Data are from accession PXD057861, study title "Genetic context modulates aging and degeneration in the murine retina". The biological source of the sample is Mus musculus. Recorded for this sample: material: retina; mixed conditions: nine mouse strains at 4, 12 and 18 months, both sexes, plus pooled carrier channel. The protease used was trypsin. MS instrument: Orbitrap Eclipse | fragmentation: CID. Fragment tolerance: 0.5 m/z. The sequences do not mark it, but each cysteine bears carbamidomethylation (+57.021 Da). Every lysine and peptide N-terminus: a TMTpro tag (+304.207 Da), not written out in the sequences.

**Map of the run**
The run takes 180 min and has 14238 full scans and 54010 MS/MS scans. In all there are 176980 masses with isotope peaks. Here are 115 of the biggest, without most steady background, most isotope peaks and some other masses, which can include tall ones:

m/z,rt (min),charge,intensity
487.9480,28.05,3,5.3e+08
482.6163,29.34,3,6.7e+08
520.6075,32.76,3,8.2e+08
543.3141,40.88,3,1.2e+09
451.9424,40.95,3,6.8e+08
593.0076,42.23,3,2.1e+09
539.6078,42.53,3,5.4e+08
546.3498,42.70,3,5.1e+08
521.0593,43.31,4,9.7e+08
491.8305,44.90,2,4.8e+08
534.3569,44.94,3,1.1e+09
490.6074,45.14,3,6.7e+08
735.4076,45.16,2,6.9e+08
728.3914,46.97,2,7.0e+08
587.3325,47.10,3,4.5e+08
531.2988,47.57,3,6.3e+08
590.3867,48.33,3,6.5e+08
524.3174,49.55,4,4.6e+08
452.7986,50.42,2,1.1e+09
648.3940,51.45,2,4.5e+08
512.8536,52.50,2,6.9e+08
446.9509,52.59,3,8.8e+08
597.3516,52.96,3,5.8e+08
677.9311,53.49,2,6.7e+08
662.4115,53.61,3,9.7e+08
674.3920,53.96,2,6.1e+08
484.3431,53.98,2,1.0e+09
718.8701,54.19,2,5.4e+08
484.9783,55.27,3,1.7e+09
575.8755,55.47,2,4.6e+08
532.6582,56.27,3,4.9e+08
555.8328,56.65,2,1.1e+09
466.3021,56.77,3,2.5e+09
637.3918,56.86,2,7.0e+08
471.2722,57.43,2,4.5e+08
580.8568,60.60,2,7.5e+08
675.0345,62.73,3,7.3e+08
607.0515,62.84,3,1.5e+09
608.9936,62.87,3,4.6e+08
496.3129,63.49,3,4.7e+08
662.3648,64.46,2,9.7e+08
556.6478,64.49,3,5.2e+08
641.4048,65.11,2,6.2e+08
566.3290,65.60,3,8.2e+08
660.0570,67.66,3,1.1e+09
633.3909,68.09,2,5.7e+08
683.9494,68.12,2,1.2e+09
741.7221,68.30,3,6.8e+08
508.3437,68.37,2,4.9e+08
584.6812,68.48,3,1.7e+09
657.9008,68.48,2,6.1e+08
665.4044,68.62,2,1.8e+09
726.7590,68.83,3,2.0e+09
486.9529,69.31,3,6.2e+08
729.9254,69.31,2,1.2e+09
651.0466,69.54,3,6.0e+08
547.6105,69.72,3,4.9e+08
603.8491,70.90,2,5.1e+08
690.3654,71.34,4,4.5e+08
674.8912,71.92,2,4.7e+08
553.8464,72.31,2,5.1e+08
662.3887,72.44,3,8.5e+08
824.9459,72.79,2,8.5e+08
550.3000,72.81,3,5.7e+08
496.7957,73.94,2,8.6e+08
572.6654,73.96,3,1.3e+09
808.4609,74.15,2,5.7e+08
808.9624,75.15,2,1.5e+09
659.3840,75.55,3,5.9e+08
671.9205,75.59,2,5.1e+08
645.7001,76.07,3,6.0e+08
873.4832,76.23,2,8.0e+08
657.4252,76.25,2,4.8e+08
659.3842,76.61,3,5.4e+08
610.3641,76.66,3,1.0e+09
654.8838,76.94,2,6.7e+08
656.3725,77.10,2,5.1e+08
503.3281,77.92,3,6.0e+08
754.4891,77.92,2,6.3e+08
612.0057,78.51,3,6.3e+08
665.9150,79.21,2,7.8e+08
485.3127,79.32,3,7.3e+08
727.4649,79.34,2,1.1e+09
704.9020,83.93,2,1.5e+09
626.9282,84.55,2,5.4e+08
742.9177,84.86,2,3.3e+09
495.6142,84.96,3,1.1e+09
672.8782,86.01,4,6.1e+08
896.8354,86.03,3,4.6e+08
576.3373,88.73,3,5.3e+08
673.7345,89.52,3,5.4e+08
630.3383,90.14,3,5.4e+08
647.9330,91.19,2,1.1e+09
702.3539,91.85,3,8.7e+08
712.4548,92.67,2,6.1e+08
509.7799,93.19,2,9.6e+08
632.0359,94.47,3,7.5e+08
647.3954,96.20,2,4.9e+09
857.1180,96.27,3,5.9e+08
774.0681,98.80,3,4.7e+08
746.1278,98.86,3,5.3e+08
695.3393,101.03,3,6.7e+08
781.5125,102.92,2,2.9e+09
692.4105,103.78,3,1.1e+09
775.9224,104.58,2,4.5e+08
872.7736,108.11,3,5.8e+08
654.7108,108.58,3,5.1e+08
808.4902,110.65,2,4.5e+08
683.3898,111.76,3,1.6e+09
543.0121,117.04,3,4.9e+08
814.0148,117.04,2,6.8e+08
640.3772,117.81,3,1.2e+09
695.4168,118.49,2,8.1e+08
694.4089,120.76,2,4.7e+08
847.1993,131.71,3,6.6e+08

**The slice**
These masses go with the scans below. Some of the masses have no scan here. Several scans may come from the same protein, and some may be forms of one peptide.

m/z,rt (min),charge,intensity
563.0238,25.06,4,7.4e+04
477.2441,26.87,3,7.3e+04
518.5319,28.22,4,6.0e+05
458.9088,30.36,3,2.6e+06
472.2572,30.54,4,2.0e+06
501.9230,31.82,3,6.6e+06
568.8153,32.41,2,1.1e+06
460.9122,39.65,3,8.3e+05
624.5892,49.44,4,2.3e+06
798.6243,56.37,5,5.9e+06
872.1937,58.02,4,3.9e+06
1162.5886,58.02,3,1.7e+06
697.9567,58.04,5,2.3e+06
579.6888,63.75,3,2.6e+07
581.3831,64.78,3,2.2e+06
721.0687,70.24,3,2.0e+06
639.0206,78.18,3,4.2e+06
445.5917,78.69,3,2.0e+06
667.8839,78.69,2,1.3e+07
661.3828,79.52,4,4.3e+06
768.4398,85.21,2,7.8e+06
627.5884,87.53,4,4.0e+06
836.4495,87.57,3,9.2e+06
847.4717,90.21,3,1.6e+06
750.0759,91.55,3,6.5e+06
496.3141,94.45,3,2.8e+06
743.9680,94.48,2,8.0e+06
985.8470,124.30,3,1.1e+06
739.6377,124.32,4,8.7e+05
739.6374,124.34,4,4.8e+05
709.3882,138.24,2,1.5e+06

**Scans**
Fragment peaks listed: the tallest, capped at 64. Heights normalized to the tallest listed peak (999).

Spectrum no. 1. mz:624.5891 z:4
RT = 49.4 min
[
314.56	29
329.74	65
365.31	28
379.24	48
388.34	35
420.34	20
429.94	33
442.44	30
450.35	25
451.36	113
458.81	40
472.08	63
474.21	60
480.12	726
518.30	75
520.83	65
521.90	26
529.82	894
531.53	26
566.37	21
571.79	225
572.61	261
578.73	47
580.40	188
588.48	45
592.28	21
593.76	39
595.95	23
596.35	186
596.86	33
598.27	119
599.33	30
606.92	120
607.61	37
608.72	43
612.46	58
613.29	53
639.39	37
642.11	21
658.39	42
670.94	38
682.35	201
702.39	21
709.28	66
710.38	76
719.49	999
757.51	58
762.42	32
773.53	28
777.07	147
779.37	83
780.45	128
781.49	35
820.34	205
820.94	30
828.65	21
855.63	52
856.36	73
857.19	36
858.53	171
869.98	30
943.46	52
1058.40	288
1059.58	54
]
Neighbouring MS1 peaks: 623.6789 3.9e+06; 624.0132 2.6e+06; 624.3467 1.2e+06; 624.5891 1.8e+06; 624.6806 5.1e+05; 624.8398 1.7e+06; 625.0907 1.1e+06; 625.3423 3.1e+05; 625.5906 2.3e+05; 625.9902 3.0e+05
Assignments: 451.36 -> y1, 480.12 -> y7+++, 529.82 -> b6++, 572.61 -> b9+++, 580.40 -> y2, 596.35 -> b10+++, 606.92 -> y5++, 670.94 -> y6++, 682.35 -> b12+++, 719.49 -> y7++, 757.51 -> b4, 762.42 -> y4-H2O, 777.07 -> y8++, 780.45 -> y4, 781.49 -> y4 isotope, 858.53 -> b9++, 869.98 -> y9++, 943.46 -> b5, 1058.40 -> b6, 1059.58 -> b6 isotope
Candidates, best first: {"HGEEWDPQKAEEK": 0.99}
From: Sperm-associated antigen 7 (Spag7, Q7TNE3)

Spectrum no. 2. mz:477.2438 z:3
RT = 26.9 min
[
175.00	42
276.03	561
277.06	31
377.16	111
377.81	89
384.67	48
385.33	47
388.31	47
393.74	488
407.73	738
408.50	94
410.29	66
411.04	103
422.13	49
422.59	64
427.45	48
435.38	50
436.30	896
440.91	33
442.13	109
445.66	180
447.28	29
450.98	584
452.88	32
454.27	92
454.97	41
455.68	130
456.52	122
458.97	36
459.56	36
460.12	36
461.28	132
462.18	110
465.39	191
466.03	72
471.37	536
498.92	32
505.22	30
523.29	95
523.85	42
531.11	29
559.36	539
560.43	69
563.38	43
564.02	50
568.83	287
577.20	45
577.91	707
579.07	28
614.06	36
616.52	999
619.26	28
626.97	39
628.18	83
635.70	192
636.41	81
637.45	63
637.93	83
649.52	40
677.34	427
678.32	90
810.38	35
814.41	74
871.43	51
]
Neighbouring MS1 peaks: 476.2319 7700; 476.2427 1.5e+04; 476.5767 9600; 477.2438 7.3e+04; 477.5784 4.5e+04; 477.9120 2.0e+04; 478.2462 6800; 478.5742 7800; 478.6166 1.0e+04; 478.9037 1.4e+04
Assignments: 175.00 -> y1, 276.03 -> y2, 377.16 -> y7++, 407.73 -> b5++, 436.30 -> b1 or b6++, 454.27 -> y9++, 471.37 -> parent-H2O+++, 523.29 -> b2, 559.36 -> y5, 560.43 -> y5 isotope, 568.83 -> b9-H2O++, 577.91 -> b9++, 616.52 -> y6, 628.18 -> b10++, 677.34 -> b4, 678.32 -> b4 isotope, 810.38 -> y8, 814.41 -> b5, 871.43 -> b6
Candidates, best first: {"MSPGHGPGETR": 0.99}
From: Band 4.1-like protein 2 (Epb41l2, O70318)

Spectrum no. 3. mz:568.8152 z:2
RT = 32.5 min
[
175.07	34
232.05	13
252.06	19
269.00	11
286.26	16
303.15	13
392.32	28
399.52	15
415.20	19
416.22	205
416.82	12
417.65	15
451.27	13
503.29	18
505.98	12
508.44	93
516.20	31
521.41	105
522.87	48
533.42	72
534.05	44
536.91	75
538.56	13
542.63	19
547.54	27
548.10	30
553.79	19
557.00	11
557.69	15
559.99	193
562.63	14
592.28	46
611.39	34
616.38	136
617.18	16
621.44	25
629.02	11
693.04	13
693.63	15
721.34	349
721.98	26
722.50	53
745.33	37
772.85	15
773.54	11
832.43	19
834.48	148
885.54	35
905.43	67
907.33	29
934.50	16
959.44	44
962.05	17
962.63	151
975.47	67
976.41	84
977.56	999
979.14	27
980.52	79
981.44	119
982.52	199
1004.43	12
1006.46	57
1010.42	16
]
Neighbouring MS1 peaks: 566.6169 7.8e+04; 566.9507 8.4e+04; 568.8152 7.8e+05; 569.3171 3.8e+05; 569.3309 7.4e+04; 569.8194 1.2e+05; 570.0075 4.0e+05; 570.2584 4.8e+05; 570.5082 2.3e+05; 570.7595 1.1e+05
Assignments: 175.07 -> y1, 392.32 -> b1, 416.22 -> y3, 521.41 -> b2, 559.99 -> parent-H2O++, 592.28 -> b3, 616.38 -> y5, 721.34 -> b4, 745.33 -> y6, 834.48 -> b5, 962.63 -> b6
Candidates, best first: {"SEAELQR": 0.99}
From: Septin-7 (Septin7, O55131)

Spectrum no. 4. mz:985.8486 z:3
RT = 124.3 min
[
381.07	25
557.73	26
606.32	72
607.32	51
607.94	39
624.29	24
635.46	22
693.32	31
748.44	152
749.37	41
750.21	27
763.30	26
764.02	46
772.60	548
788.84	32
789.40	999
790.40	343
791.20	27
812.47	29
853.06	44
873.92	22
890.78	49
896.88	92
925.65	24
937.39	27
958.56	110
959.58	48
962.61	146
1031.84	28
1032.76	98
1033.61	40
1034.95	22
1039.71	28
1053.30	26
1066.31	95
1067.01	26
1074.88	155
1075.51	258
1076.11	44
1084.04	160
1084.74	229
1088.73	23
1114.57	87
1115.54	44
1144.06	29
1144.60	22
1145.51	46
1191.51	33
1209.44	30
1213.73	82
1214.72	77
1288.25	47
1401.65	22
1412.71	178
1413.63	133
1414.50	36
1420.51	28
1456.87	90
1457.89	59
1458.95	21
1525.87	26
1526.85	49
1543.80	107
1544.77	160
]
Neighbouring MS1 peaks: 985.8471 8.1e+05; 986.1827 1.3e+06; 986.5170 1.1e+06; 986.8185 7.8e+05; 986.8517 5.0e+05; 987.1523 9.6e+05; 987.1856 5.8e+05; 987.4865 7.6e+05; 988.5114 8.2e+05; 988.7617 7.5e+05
Assignments: 635.46 -> y6, 748.44 -> b5, 749.37 -> b5 isotope, 772.60 -> b13++, 789.40 -> y8, 790.40 -> y8 isotope, 958.56 -> b7, 959.58 -> b7 isotope, 962.61 -> b17++, 1075.51 -> b20-H2O++ or b20-NH3++, 1084.04 -> b20++, 1114.57 -> b9, 1115.54 -> b9 isotope, 1213.73 -> b10, 1214.72 -> b10 isotope, 1412.71 -> y15, 1413.63 -> y15 isotope, 1456.87 -> b12, 1457.89 -> b12 isotope, 1525.87 -> b13-H2O, 1526.85 -> b13-NH3, 1543.80 -> b13
Candidates, best first: {"SLDGAPIGVVDQSPPGEGSVPGPGVISY": 0.90}
From: Band 4.1-like protein 2 (Epb41l2, O70318)

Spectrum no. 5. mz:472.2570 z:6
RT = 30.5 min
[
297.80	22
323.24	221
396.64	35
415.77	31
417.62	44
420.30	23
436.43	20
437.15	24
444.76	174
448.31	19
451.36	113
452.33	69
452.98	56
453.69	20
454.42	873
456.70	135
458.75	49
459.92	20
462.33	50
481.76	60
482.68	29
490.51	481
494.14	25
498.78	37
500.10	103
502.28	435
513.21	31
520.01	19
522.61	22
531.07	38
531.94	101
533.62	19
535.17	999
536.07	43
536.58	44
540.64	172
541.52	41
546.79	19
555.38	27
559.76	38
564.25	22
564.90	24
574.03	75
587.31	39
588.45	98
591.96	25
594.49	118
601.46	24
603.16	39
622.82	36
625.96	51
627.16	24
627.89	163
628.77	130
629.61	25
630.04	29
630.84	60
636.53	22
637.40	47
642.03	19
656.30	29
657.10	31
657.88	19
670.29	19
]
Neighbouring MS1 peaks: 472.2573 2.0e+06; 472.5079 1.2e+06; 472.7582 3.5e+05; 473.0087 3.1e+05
Assignments: no ion series assigned
Candidates, best first: unidentified

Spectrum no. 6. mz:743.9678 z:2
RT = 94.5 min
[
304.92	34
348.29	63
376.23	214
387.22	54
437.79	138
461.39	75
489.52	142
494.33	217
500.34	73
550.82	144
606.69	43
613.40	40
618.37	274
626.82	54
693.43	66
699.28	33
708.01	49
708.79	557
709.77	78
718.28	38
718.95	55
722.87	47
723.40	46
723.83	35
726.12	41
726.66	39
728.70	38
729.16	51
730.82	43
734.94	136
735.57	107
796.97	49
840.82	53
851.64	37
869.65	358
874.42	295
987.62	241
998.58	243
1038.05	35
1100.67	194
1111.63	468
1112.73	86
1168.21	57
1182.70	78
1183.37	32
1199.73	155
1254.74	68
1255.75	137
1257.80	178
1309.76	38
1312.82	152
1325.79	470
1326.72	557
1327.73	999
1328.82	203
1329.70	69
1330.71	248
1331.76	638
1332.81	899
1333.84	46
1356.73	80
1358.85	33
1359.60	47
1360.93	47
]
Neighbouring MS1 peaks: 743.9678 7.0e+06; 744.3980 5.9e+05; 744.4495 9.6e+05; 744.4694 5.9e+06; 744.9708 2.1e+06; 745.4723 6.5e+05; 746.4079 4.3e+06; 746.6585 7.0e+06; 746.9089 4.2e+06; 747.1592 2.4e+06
Assignments: 348.29 -> a1, 376.23 -> b1, 387.22 -> y3, 461.39 -> a2, 489.52 -> b2, 500.34 -> y4, 613.40 -> y5, 618.37 -> b3, 734.94 -> parent-H2O++, 851.64 -> y7-H2O, 869.65 -> y7, 874.42 -> b5, 987.62 -> b6, 998.58 -> y8, 1100.67 -> b7, 1111.63 -> y9, 1112.73 -> y9 isotope, 1182.70 -> b8-NH3, 1199.73 -> b8, 1312.82 -> b9
Candidates, best first: {"ALEQQILVLR": 0.99}
From: Rootletin (Crocc, Q8CJ40)

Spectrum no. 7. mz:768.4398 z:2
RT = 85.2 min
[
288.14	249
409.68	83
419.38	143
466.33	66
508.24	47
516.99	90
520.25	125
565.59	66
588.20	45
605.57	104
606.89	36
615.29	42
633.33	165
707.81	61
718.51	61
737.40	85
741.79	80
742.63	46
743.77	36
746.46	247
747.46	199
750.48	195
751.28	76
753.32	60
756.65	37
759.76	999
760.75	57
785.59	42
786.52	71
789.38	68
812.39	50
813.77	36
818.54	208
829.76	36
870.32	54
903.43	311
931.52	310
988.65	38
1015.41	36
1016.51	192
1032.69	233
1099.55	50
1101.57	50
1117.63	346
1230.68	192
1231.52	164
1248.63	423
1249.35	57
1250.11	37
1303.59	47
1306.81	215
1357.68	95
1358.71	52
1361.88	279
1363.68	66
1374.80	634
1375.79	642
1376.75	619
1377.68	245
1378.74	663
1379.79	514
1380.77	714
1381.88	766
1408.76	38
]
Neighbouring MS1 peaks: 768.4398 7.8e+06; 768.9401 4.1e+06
Assignments: 288.14 -> y2, 419.38 -> b1, 520.25 -> b2, 588.20 -> y5-NH3, 615.29 -> b3-H2O, 633.33 -> b3, 718.51 -> y6, 759.76 -> parent-H2O++, 789.38 -> y7, 818.54 -> b5, 903.43 -> y8, 931.52 -> b6, 1016.51 -> y9, 1032.69 -> b7, 1099.55 -> y10-H2O, 1101.57 -> b8-H2O, 1117.63 -> y10, 1230.68 -> b9-H2O, 1231.52 -> b9-H2O isotope, 1248.63 -> b9, 1361.88 -> b10
Candidates, best first: {"NTLNALTSELR": 0.99}
From: Rootletin (Crocc, Q8CJ40)

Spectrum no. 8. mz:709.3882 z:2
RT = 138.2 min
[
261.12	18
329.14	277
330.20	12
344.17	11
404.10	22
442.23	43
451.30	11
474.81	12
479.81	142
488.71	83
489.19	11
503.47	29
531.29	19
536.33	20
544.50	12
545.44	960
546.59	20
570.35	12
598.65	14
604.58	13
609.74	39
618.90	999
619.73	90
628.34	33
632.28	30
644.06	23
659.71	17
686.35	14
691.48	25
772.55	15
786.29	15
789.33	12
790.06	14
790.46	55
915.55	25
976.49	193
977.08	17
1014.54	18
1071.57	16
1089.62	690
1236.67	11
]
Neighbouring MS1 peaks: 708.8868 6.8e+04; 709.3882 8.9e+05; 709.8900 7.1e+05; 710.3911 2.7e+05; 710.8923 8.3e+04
Assignments: 329.14 -> y2, 442.23 -> y3, 503.47 -> b2, 628.34 -> y4, 632.28 -> b3, 790.46 -> b5, 915.55 -> y7, 976.49 -> b6, 1071.57 -> b7-H2O, 1089.62 -> b7, 1236.67 -> b8
Candidates, best first: {"VVEGTWIFY": 0.99}
From: Gamma-crystallin S (Crygs, O35486)

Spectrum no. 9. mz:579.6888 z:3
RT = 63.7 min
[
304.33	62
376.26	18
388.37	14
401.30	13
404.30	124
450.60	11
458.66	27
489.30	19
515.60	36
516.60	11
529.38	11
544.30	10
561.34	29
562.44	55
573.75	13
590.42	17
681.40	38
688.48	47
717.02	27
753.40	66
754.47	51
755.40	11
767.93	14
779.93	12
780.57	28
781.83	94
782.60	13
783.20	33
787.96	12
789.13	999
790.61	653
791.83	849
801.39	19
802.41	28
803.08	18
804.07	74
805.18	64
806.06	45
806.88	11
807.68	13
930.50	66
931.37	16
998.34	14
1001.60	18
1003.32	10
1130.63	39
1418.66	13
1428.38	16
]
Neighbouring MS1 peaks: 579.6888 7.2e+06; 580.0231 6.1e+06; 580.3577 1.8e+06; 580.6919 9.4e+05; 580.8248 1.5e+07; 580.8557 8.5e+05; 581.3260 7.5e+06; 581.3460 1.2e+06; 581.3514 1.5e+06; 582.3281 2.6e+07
Assignments: 304.33 -> y2++, 376.26 -> b1, 404.30 -> y4++, 681.40 -> y9++, 688.48 -> b4, 781.83 -> b9++, 930.50 -> b6, 931.37 -> b6 isotope, 1001.60 -> b7, 1130.63 -> b8
Candidates, best first: {"ALAQLEAEKR": 0.99}
From: Rootletin (Crocc, Q8CJ40)

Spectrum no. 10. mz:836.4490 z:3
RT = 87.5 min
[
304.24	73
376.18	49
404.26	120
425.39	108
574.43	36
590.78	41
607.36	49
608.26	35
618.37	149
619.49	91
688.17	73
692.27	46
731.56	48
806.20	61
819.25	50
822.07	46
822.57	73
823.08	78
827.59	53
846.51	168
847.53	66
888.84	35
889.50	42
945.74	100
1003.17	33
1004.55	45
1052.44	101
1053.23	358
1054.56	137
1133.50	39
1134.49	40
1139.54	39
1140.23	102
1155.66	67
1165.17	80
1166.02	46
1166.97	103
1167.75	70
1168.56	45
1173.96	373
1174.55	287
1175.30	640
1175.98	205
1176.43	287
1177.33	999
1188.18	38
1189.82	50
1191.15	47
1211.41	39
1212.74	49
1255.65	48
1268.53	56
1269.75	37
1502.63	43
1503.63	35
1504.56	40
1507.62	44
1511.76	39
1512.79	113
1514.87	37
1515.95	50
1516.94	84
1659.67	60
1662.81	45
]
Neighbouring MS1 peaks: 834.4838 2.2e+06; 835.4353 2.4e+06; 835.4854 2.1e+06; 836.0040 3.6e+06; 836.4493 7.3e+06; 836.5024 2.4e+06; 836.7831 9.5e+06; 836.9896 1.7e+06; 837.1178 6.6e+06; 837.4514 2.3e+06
Assignments: 304.24 -> y2++, 376.18 -> a1, 404.26 -> b1, 425.39 -> y4++, 607.36 -> y2, 618.37 -> b3, 688.17 -> y8++, 692.27 -> b10++, 731.56 -> b4, 846.51 -> b5, 847.53 -> b5 isotope, 888.84 -> y12++, 945.74 -> y13++, 1004.55 -> b7, 1052.44 -> y15++, 1133.50 -> b8, 1166.97 -> b15++
Candidates, best first: {"VTLLDGTEYSCDLEKR": 0.99}
From: Band 4.1-like protein 2 (Epb41l2, O70318)

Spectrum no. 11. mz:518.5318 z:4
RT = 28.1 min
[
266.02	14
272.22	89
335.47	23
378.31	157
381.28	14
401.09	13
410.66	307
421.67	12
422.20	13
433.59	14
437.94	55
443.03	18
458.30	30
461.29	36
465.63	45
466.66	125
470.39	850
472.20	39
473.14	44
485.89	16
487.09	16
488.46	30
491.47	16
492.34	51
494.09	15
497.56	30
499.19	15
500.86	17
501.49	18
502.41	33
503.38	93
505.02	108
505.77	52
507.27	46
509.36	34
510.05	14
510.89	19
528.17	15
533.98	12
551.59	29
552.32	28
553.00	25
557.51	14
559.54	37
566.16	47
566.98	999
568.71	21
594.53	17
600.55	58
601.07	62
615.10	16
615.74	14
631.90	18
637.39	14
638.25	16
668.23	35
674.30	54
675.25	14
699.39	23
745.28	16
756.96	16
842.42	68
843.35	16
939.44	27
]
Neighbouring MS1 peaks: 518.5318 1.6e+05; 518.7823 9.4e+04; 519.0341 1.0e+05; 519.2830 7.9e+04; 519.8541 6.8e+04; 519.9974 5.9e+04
Assignments: 272.22 -> y2, 437.94 -> b2++, 466.66 -> b7+++, 470.39 -> y9++, 472.20 -> y4, 502.41 -> b3++, 505.02 -> b8+++, 566.98 -> b4++, 674.30 -> y6, 675.25 -> y6 isotope, 699.39 -> b7++, 842.42 -> y8, 843.35 -> y8 isotope, 939.44 -> y9
Candidates, best first: {"KHEEPPADSAEPR": 0.99}
From: Tubby-related protein 1 (Tulp1, Q9Z273)

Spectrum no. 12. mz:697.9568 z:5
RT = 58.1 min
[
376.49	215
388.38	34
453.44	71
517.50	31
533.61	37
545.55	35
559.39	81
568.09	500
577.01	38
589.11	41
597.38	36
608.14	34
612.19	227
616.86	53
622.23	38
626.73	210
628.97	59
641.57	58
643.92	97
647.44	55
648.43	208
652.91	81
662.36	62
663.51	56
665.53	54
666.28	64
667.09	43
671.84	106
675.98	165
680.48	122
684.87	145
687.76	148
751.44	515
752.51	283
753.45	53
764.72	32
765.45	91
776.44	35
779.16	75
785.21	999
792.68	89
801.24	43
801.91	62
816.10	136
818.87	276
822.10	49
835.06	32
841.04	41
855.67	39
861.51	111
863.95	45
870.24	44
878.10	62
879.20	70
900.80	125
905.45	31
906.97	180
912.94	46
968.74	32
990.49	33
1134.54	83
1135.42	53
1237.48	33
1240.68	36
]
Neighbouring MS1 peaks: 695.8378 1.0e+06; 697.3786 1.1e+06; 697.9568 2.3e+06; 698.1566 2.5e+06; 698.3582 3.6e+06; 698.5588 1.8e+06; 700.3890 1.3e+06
Assignments: 376.49 -> y7++, 568.09 -> b7++, 597.38 -> y5, 662.36 -> b3, 751.44 -> y7, 752.51 -> y7 isotope, 776.44 -> b4, 785.21 -> y19+++, 818.87 -> y20+++, 861.51 -> y8-H2O or y21+++, 905.45 -> b5, 1134.54 -> b7, 1135.42 -> b7 isotope
Candidates, best first: {"EVENEQTPVSEPEEEKGSQPGPPVER": 0.90}
From: Band 4.1-like protein 2 (Epb41l2, O70318)

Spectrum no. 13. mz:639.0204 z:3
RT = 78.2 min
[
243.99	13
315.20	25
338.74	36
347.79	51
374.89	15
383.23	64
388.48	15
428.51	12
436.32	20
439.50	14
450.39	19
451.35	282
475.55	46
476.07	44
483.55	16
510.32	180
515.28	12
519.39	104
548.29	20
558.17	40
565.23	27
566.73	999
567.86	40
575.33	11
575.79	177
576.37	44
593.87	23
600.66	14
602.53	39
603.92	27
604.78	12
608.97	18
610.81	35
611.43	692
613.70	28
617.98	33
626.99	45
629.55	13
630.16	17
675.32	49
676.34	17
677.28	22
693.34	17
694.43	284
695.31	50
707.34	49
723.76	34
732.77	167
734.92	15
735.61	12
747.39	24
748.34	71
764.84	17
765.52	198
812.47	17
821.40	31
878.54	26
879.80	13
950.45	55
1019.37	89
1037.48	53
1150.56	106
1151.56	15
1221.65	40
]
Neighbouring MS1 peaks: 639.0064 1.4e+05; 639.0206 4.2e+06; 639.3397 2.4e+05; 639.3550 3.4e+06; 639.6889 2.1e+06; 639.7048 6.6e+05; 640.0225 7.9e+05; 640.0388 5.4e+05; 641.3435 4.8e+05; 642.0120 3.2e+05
Assignments: 347.79 -> y3++, 383.23 -> y4++, 436.32 -> b1, 451.35 -> y1, 510.32 -> b7-H2O++, 519.39 -> b7++, 566.73 -> b8-H2O++, 575.79 -> b8++, 611.43 -> b9++, 675.32 -> b10++, 694.43 -> y3, 695.31 -> y3 isotope, 707.34 -> b4, 732.77 -> b11++, 747.39 -> y4-H2O, 748.34 -> y4-NH3, 765.52 -> y4, 821.40 -> b5, 878.54 -> y5, 950.45 -> b6, 1037.48 -> b7, 1150.56 -> b8, 1151.56 -> b8 isotope, 1221.65 -> b9
Candidates, best first: {"MSALNESLAQDK": 0.99}
From: Rootletin (Crocc, Q8CJ40)

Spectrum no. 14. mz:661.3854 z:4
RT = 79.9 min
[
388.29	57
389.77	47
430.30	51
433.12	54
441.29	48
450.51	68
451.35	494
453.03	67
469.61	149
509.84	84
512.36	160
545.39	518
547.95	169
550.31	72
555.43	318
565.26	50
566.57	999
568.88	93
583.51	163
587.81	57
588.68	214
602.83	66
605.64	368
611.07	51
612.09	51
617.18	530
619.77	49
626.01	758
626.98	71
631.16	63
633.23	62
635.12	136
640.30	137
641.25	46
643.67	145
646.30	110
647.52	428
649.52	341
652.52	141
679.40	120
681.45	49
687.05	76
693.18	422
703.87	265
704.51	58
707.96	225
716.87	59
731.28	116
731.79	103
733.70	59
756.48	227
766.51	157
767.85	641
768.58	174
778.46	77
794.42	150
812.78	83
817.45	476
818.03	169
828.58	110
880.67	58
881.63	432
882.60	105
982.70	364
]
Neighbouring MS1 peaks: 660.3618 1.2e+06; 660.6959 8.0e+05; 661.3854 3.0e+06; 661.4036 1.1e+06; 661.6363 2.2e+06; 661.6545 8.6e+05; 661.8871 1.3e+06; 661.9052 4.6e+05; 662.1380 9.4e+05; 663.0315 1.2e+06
Assignments: 451.35 -> y1, 547.95 -> b4++, 566.57 -> y2, 583.51 -> b5++, 647.52 -> b6++, 679.40 -> y3, 703.87 -> b7++, 767.85 -> b8++, 794.42 -> y4, 817.45 -> b9++, 881.63 -> y5 or b10++, 982.70 -> b12++
Candidates, best first: {"EKDLAQLQVQSDLDK": 0.99}
From: Rootletin (Crocc, Q8CJ40)

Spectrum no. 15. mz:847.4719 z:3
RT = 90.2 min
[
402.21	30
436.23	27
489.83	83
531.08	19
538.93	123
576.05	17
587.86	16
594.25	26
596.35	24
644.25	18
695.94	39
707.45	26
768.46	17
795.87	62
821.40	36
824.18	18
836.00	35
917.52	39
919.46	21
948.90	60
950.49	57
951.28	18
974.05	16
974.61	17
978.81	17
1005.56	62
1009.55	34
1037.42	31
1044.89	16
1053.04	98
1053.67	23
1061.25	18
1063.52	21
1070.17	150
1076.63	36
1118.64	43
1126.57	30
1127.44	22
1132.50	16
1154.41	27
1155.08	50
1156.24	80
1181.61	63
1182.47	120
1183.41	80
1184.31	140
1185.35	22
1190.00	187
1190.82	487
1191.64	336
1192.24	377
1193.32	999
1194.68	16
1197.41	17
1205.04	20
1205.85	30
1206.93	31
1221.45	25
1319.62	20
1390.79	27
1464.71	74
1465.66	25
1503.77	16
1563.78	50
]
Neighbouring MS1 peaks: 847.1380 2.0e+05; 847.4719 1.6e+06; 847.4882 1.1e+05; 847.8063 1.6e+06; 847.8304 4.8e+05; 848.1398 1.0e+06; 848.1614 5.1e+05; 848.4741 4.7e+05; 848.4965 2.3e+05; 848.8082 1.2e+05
Relative to scan 13, the neutral mass is about 625.35 Da heavier. The peaks in common include that scan's b1, b4, b5, b6, b7 and b9. Shifted by that mass, divided by the ion's charge: scan 13's y1 to 1076.63 (y6 here), y4 to 1390.79 (y9 here), y4++ to 695.94 (y9++ here), y5 to 1503.77 (y10 here).
Assignments: 402.21 -> y3, 436.23 -> b1, 538.93 -> y6++, 594.25 -> b3, 596.35 -> y7++, 695.94 -> y9++, 707.45 -> b4, 795.87 -> y11++, 821.40 -> b5, 917.52 -> y13++, 948.90 -> b12++, 950.49 -> b6, 1005.56 -> b13++, 1037.42 -> b7, 1053.04 -> y16++, 1070.17 -> b14++, 1076.63 -> y6, 1126.57 -> b15++, 1221.45 -> b9, 1390.79 -> y9, 1464.71 -> b11, 1465.66 -> b11 isotope, 1503.77 -> y10
Candidates, best first: {"MSALNESLAQDKLELNR": 0.99}
From: Rootletin (Crocc, Q8CJ40)

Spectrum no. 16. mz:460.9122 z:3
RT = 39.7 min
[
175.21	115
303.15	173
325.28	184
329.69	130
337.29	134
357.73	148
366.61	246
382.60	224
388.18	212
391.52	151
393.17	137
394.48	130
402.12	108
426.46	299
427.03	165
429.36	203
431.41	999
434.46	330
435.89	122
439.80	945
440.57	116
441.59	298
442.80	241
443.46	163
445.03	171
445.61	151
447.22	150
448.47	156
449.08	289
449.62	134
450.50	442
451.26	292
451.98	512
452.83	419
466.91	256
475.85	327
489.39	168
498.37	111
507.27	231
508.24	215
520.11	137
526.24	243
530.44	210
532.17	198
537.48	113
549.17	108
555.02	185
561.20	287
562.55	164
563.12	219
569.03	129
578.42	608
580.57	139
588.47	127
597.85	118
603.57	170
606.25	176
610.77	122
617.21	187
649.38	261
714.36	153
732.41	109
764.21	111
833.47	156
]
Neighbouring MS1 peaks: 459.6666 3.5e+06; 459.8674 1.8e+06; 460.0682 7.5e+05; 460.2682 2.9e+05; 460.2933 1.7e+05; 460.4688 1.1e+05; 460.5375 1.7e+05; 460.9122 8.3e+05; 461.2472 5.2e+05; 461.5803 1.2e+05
Assignments: 175.21 -> y1, 303.15 -> y2, 426.46 -> b6++, 431.41 -> y3, 475.85 -> b7++, 489.39 -> b2-H2O, 507.27 -> b2, 530.44 -> y4, 578.42 -> b3, 649.38 -> b4, 732.41 -> y6
Candidates, best first: {"MAAADSVQQR": 0.99}
From: Serine/arginine repetitive matrix protein 1 (Srrm1, Q52KI8)

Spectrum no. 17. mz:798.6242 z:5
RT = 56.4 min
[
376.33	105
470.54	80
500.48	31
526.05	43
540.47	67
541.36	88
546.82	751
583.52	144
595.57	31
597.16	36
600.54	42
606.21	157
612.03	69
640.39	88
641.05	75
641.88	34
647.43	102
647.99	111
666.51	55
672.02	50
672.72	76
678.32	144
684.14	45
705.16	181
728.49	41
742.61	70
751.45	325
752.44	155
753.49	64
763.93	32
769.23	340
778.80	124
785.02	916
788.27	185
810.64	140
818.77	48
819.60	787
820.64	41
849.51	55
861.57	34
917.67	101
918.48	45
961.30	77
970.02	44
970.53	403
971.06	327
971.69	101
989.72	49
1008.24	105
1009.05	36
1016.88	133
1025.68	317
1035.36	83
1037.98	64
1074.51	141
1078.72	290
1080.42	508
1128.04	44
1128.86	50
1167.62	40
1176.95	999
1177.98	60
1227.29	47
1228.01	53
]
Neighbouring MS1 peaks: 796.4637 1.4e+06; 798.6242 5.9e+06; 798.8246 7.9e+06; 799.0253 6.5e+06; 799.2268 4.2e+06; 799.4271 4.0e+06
Relative to scan 12, the neutral mass is about 503.34 Da heavier. Shared peaks include scan 12's y7 and y19+++. Moved by the same mass, divided by the ion's charge: that scan's b7++ to 819.60 (b9++ here).
Assignments: 376.33 -> b1, 500.48 -> y4, 583.52 -> b5++, 640.39 -> b6++, 647.43 -> y15+++, 705.16 -> b7++, 728.49 -> y11++, 751.45 -> y7, 752.44 -> y7 isotope, 769.23 -> b8++, 785.02 -> y19+++, 819.60 -> b9++, 917.67 -> b11++, 970.53 -> y15++, 1025.68 -> b13++, 1035.36 -> y16++, 1074.51 -> b14++ or b21-H2O+++, 1078.72 -> y17++, 1080.42 -> b21+++, 1128.04 -> y18++, 1176.95 -> y19++, 1227.29 -> y20++
Candidates, best first: {"AKEVENEQTPVSEPEEEKGSQPGPPVER": 0.99}
From: Band 4.1-like protein 2 (Epb41l2, O70318)

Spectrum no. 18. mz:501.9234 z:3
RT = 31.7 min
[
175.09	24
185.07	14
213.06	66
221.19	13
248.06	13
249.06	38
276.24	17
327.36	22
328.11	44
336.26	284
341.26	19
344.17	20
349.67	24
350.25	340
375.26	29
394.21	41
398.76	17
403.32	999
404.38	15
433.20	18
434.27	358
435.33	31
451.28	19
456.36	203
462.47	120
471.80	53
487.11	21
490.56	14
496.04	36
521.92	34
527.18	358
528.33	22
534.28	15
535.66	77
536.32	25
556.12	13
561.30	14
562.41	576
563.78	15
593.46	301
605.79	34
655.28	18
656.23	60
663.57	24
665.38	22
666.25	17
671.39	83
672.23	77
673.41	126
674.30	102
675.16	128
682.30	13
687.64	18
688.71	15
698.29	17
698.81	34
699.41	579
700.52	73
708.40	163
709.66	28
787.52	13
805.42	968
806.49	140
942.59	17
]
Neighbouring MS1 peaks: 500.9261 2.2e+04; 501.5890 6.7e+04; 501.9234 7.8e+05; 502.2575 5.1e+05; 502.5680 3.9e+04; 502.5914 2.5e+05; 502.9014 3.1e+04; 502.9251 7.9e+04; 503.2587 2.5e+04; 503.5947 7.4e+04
Assignments: 175.09 -> y1, 350.25 -> b3++, 375.26 -> y3, 394.21 -> y7-H2O++, 403.32 -> y7++, 434.27 -> b1, 435.33 -> b1 isotope, 456.36 -> b5++, 462.47 -> y4, 471.80 -> y8++, 521.92 -> b6++, 562.41 -> b2, 593.46 -> y5, 665.38 -> b9++, 671.39 -> a3, 699.41 -> b3, 700.52 -> b3 isotope, 708.40 -> y6, 805.42 -> y7, 806.49 -> y7 isotope
Candidates, best first: {"EQHPDMSVTR": 0.99}
From: Band 4.1-like protein 2 (Epb41l2, O70318)

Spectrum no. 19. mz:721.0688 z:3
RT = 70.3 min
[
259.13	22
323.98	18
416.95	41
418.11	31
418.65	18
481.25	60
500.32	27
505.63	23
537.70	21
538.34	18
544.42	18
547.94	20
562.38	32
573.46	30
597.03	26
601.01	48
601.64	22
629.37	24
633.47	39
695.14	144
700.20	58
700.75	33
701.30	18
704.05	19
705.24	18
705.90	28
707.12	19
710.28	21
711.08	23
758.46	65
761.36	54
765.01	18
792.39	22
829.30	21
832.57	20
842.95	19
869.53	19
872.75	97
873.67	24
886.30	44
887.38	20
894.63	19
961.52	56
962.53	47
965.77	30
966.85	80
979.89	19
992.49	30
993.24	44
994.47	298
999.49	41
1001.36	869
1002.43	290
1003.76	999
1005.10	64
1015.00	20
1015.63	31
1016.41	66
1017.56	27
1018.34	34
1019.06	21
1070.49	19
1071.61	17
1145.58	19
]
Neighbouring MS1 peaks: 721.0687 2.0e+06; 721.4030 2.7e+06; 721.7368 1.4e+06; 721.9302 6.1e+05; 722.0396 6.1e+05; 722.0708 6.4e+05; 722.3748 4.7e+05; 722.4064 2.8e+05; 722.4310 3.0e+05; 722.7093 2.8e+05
Assignments: 562.38 -> b3, 573.46 -> b9++, 601.01 -> y10++, 633.47 -> b4, 700.75 -> y12++, 761.36 -> b5, 872.75 -> y16++, 961.52 -> b7, 994.47 -> b16++, 1016.41 -> y8, 1017.56 -> y8 isotope, 1145.58 -> b9
Candidates, best first: {"LSGAQAELALQEESVRR": 0.99}
From: Rootletin (Crocc, Q8CJ40)

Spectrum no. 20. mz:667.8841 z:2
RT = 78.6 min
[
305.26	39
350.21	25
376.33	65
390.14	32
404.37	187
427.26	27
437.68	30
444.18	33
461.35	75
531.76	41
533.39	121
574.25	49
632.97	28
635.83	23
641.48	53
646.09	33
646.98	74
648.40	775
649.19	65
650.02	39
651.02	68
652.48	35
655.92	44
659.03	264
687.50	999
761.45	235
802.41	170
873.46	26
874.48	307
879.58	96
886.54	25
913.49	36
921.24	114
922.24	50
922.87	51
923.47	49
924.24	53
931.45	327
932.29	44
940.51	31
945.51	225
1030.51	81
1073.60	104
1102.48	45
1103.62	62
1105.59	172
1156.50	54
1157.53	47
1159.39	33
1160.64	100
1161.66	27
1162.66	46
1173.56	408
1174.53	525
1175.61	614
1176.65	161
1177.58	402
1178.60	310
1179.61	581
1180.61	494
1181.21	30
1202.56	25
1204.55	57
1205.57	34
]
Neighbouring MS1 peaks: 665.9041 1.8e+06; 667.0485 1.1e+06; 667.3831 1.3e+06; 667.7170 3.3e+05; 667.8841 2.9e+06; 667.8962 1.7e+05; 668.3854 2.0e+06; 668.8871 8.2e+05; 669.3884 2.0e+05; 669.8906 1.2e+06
Assignments: 376.33 -> a1, 390.14 -> y3, 404.37 -> b1, 444.18 -> y4-NH3, 461.35 -> y4, 533.39 -> b2, 574.25 -> y5, 648.40 -> b3, 659.03 -> parent-H2O++, 687.50 -> y6, 761.45 -> b4, 802.41 -> y7, 874.48 -> b5, 913.49 -> y8-H2O, 931.45 -> y8, 932.29 -> y8 isotope, 945.51 -> b6, 1073.60 -> b7, 1160.64 -> b8, 1161.66 -> b8 isotope
Candidates, best first: {"VEDLLAQSR": 0.99}
From: Rootletin (Crocc, Q8CJ40)

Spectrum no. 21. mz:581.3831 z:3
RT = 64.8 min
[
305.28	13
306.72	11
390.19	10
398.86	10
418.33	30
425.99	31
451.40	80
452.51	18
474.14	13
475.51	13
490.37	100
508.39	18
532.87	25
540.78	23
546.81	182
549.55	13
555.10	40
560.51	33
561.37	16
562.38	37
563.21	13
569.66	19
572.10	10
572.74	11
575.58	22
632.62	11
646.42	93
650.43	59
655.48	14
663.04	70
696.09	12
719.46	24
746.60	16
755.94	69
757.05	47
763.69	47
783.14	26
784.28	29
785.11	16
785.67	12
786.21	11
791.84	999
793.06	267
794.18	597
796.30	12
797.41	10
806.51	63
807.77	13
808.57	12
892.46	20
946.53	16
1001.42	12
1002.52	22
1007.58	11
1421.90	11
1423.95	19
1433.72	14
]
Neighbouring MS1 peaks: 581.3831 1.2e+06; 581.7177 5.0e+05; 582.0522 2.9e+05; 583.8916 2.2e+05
Assignments: 418.33 -> b1, 425.99 -> b2++, 451.40 -> y1, 452.51 -> y1 isotope, 490.37 -> b3++, 546.81 -> b4++, 562.38 -> y2-NH3, 563.21 -> y2-NH3 isotope, 575.58 -> parent-H2O+++, 646.42 -> b6++, 650.43 -> y3, 663.04 -> y6++, 763.69 -> y4, 892.46 -> y5
Candidates, best first: {"LKELAQK": 0.98}
From: Sperm-associated antigen 7 (Spag7, Q7TNE3)

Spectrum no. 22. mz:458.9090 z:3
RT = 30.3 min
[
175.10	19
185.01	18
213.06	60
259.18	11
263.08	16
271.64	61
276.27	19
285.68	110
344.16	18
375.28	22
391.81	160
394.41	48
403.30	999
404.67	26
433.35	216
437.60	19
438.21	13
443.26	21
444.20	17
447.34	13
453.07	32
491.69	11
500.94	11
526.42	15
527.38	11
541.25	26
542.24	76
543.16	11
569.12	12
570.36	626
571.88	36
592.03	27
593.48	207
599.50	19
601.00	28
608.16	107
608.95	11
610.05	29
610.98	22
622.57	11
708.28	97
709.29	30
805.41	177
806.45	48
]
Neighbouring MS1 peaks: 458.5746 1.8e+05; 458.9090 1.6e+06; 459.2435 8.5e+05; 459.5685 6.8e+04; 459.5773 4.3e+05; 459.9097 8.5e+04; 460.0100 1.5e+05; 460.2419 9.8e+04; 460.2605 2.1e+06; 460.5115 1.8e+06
Relative to scan 18, the neutral mass is about 129.04 Da lighter. Shared peaks include scan 18's y3, y5, y6, y7 and y7++. Shifted by that mass, divided by the ion's charge: that scan's b2 to 433.35 (b1 here), b3 to 570.36 (b2 here), b3++ to 285.68 (b2++ here), b5++ to 391.81 (b4++ here), b9++ to 601.00 (b8++ here).
Assignments: 285.68 -> b2++, 375.28 -> y3, 391.81 -> b4++, 394.41 -> y7-H2O++, 403.30 -> y7++, 433.35 -> b1, 453.07 -> parent-H2O+++, 570.36 -> b2, 593.48 -> y5, 601.00 -> b8++, 708.28 -> y6, 709.29 -> y6 isotope, 805.41 -> y7, 806.45 -> y7 isotope
Candidates, best first: {"QHPDMSVTR": 0.99}
From: Band 4.1-like protein 2 (Epb41l2, O70318)

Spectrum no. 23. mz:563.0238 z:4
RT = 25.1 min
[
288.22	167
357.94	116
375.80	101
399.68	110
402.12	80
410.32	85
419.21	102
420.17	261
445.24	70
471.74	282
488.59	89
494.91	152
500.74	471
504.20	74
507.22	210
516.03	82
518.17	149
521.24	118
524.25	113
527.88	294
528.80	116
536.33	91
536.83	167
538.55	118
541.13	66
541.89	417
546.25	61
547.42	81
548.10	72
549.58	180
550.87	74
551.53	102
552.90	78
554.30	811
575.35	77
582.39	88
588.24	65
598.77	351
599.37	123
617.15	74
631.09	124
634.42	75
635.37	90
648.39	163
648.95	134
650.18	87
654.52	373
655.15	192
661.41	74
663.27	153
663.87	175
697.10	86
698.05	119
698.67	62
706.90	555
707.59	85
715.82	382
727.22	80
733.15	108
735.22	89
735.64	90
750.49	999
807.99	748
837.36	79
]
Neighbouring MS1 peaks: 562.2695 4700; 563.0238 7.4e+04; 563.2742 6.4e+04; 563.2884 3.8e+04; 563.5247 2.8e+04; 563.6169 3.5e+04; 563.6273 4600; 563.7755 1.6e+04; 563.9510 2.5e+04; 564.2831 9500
Assignments: 288.22 -> y2, 420.17 -> b1, 494.91 -> y8++, 500.74 -> y13+++, 504.20 -> y4, 507.22 -> b2, 575.35 -> y5, 598.77 -> y10++, 635.37 -> b3, 663.27 -> y11++, 706.90 -> y12++, 750.49 -> y13++, 807.99 -> y14++, 837.36 -> b5
Candidates, best first: {"DSQDSSEAHRQEASELR": 0.99}
From: Rootletin (Crocc, Q8CJ40)

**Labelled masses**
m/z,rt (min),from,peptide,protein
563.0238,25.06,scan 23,DSQDSSEAHRQEASELR,Crocc
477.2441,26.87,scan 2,MSPGHGPGETR,Epb41l2
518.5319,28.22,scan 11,KHEEPPADSAEPR,Tulp1
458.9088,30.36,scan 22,QHPDMSVTR,Epb41l2
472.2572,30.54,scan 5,unlabelled,-
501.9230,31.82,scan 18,EQHPDMSVTR,Epb41l2
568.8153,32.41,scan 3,SEAELQR,Septin7
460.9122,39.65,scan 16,MAAADSVQQR,Srrm1
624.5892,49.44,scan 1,HGEEWDPQKAEEK,Spag7
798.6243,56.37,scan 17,AKEVENEQTPVSEPEEEKGSQPGPPVER,Epb41l2
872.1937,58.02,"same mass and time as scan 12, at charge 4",EVENEQTPVSEPEEEKGSQPGPPVER,Epb41l2
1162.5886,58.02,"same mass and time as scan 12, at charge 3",EVENEQTPVSEPEEEKGSQPGPPVER,Epb41l2
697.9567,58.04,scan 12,EVENEQTPVSEPEEEKGSQPGPPVER,Epb41l2
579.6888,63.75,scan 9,ALAQLEAEKR,Crocc
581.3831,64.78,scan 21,LKELAQK,Spag7
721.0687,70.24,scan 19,LSGAQAELALQEESVRR,Crocc
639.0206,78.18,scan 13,MSALNESLAQDK,Crocc
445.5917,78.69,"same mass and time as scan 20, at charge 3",VEDLLAQSR,Crocc
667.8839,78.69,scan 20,VEDLLAQSR,Crocc
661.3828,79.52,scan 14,EKDLAQLQVQSDLDK,Crocc
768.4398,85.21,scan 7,NTLNALTSELR,Crocc
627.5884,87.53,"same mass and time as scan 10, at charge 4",VTLLDGTEYSCDLEKR,Epb41l2
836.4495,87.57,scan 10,VTLLDGTEYSCDLEKR,Epb41l2
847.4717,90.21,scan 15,MSALNESLAQDKLELNR,Crocc
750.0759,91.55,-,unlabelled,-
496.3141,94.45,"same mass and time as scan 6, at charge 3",ALEQQILVLR,Crocc
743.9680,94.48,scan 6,ALEQQILVLR,Crocc
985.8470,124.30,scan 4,SLDGAPIGVVDQSPPGEGSVPGPGVISY,Epb41l2
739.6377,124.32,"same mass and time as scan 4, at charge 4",SLDGAPIGVVDQSPPGEGSVPGPGVISY,Epb41l2
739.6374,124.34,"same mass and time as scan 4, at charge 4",SLDGAPIGVVDQSPPGEGSVPGPGVISY,Epb41l2
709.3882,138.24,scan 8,VVEGTWIFY,Crygs

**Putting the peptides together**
- Scans 1 and 21: 2 peptides of Sperm-associated antigen 7 (Spag7, Q7TNE3). These scans cover residues 123-135 and 138-144 of its 227 residues.
- Scans 2, 4, 10, 12, 17, 18 and 22: 7 peptides of Band 4.1-like protein 2 (Epb41l2, O70318). These scans cover residues 27-54, 215-230, 543-570, 697-707 and 964-973 of its 988 residues.
- Scans 6, 7, 9, 13, 14, 15, 19, 20 and 23: 9 peptides of Rootletin (Crocc, Q8CJ40). These scans cover residues 95-103, 380-394, 742-758, 818-827, 1109-1119, 1187-1203, 1567-1583 and 1846-1855 of its 2009 residues.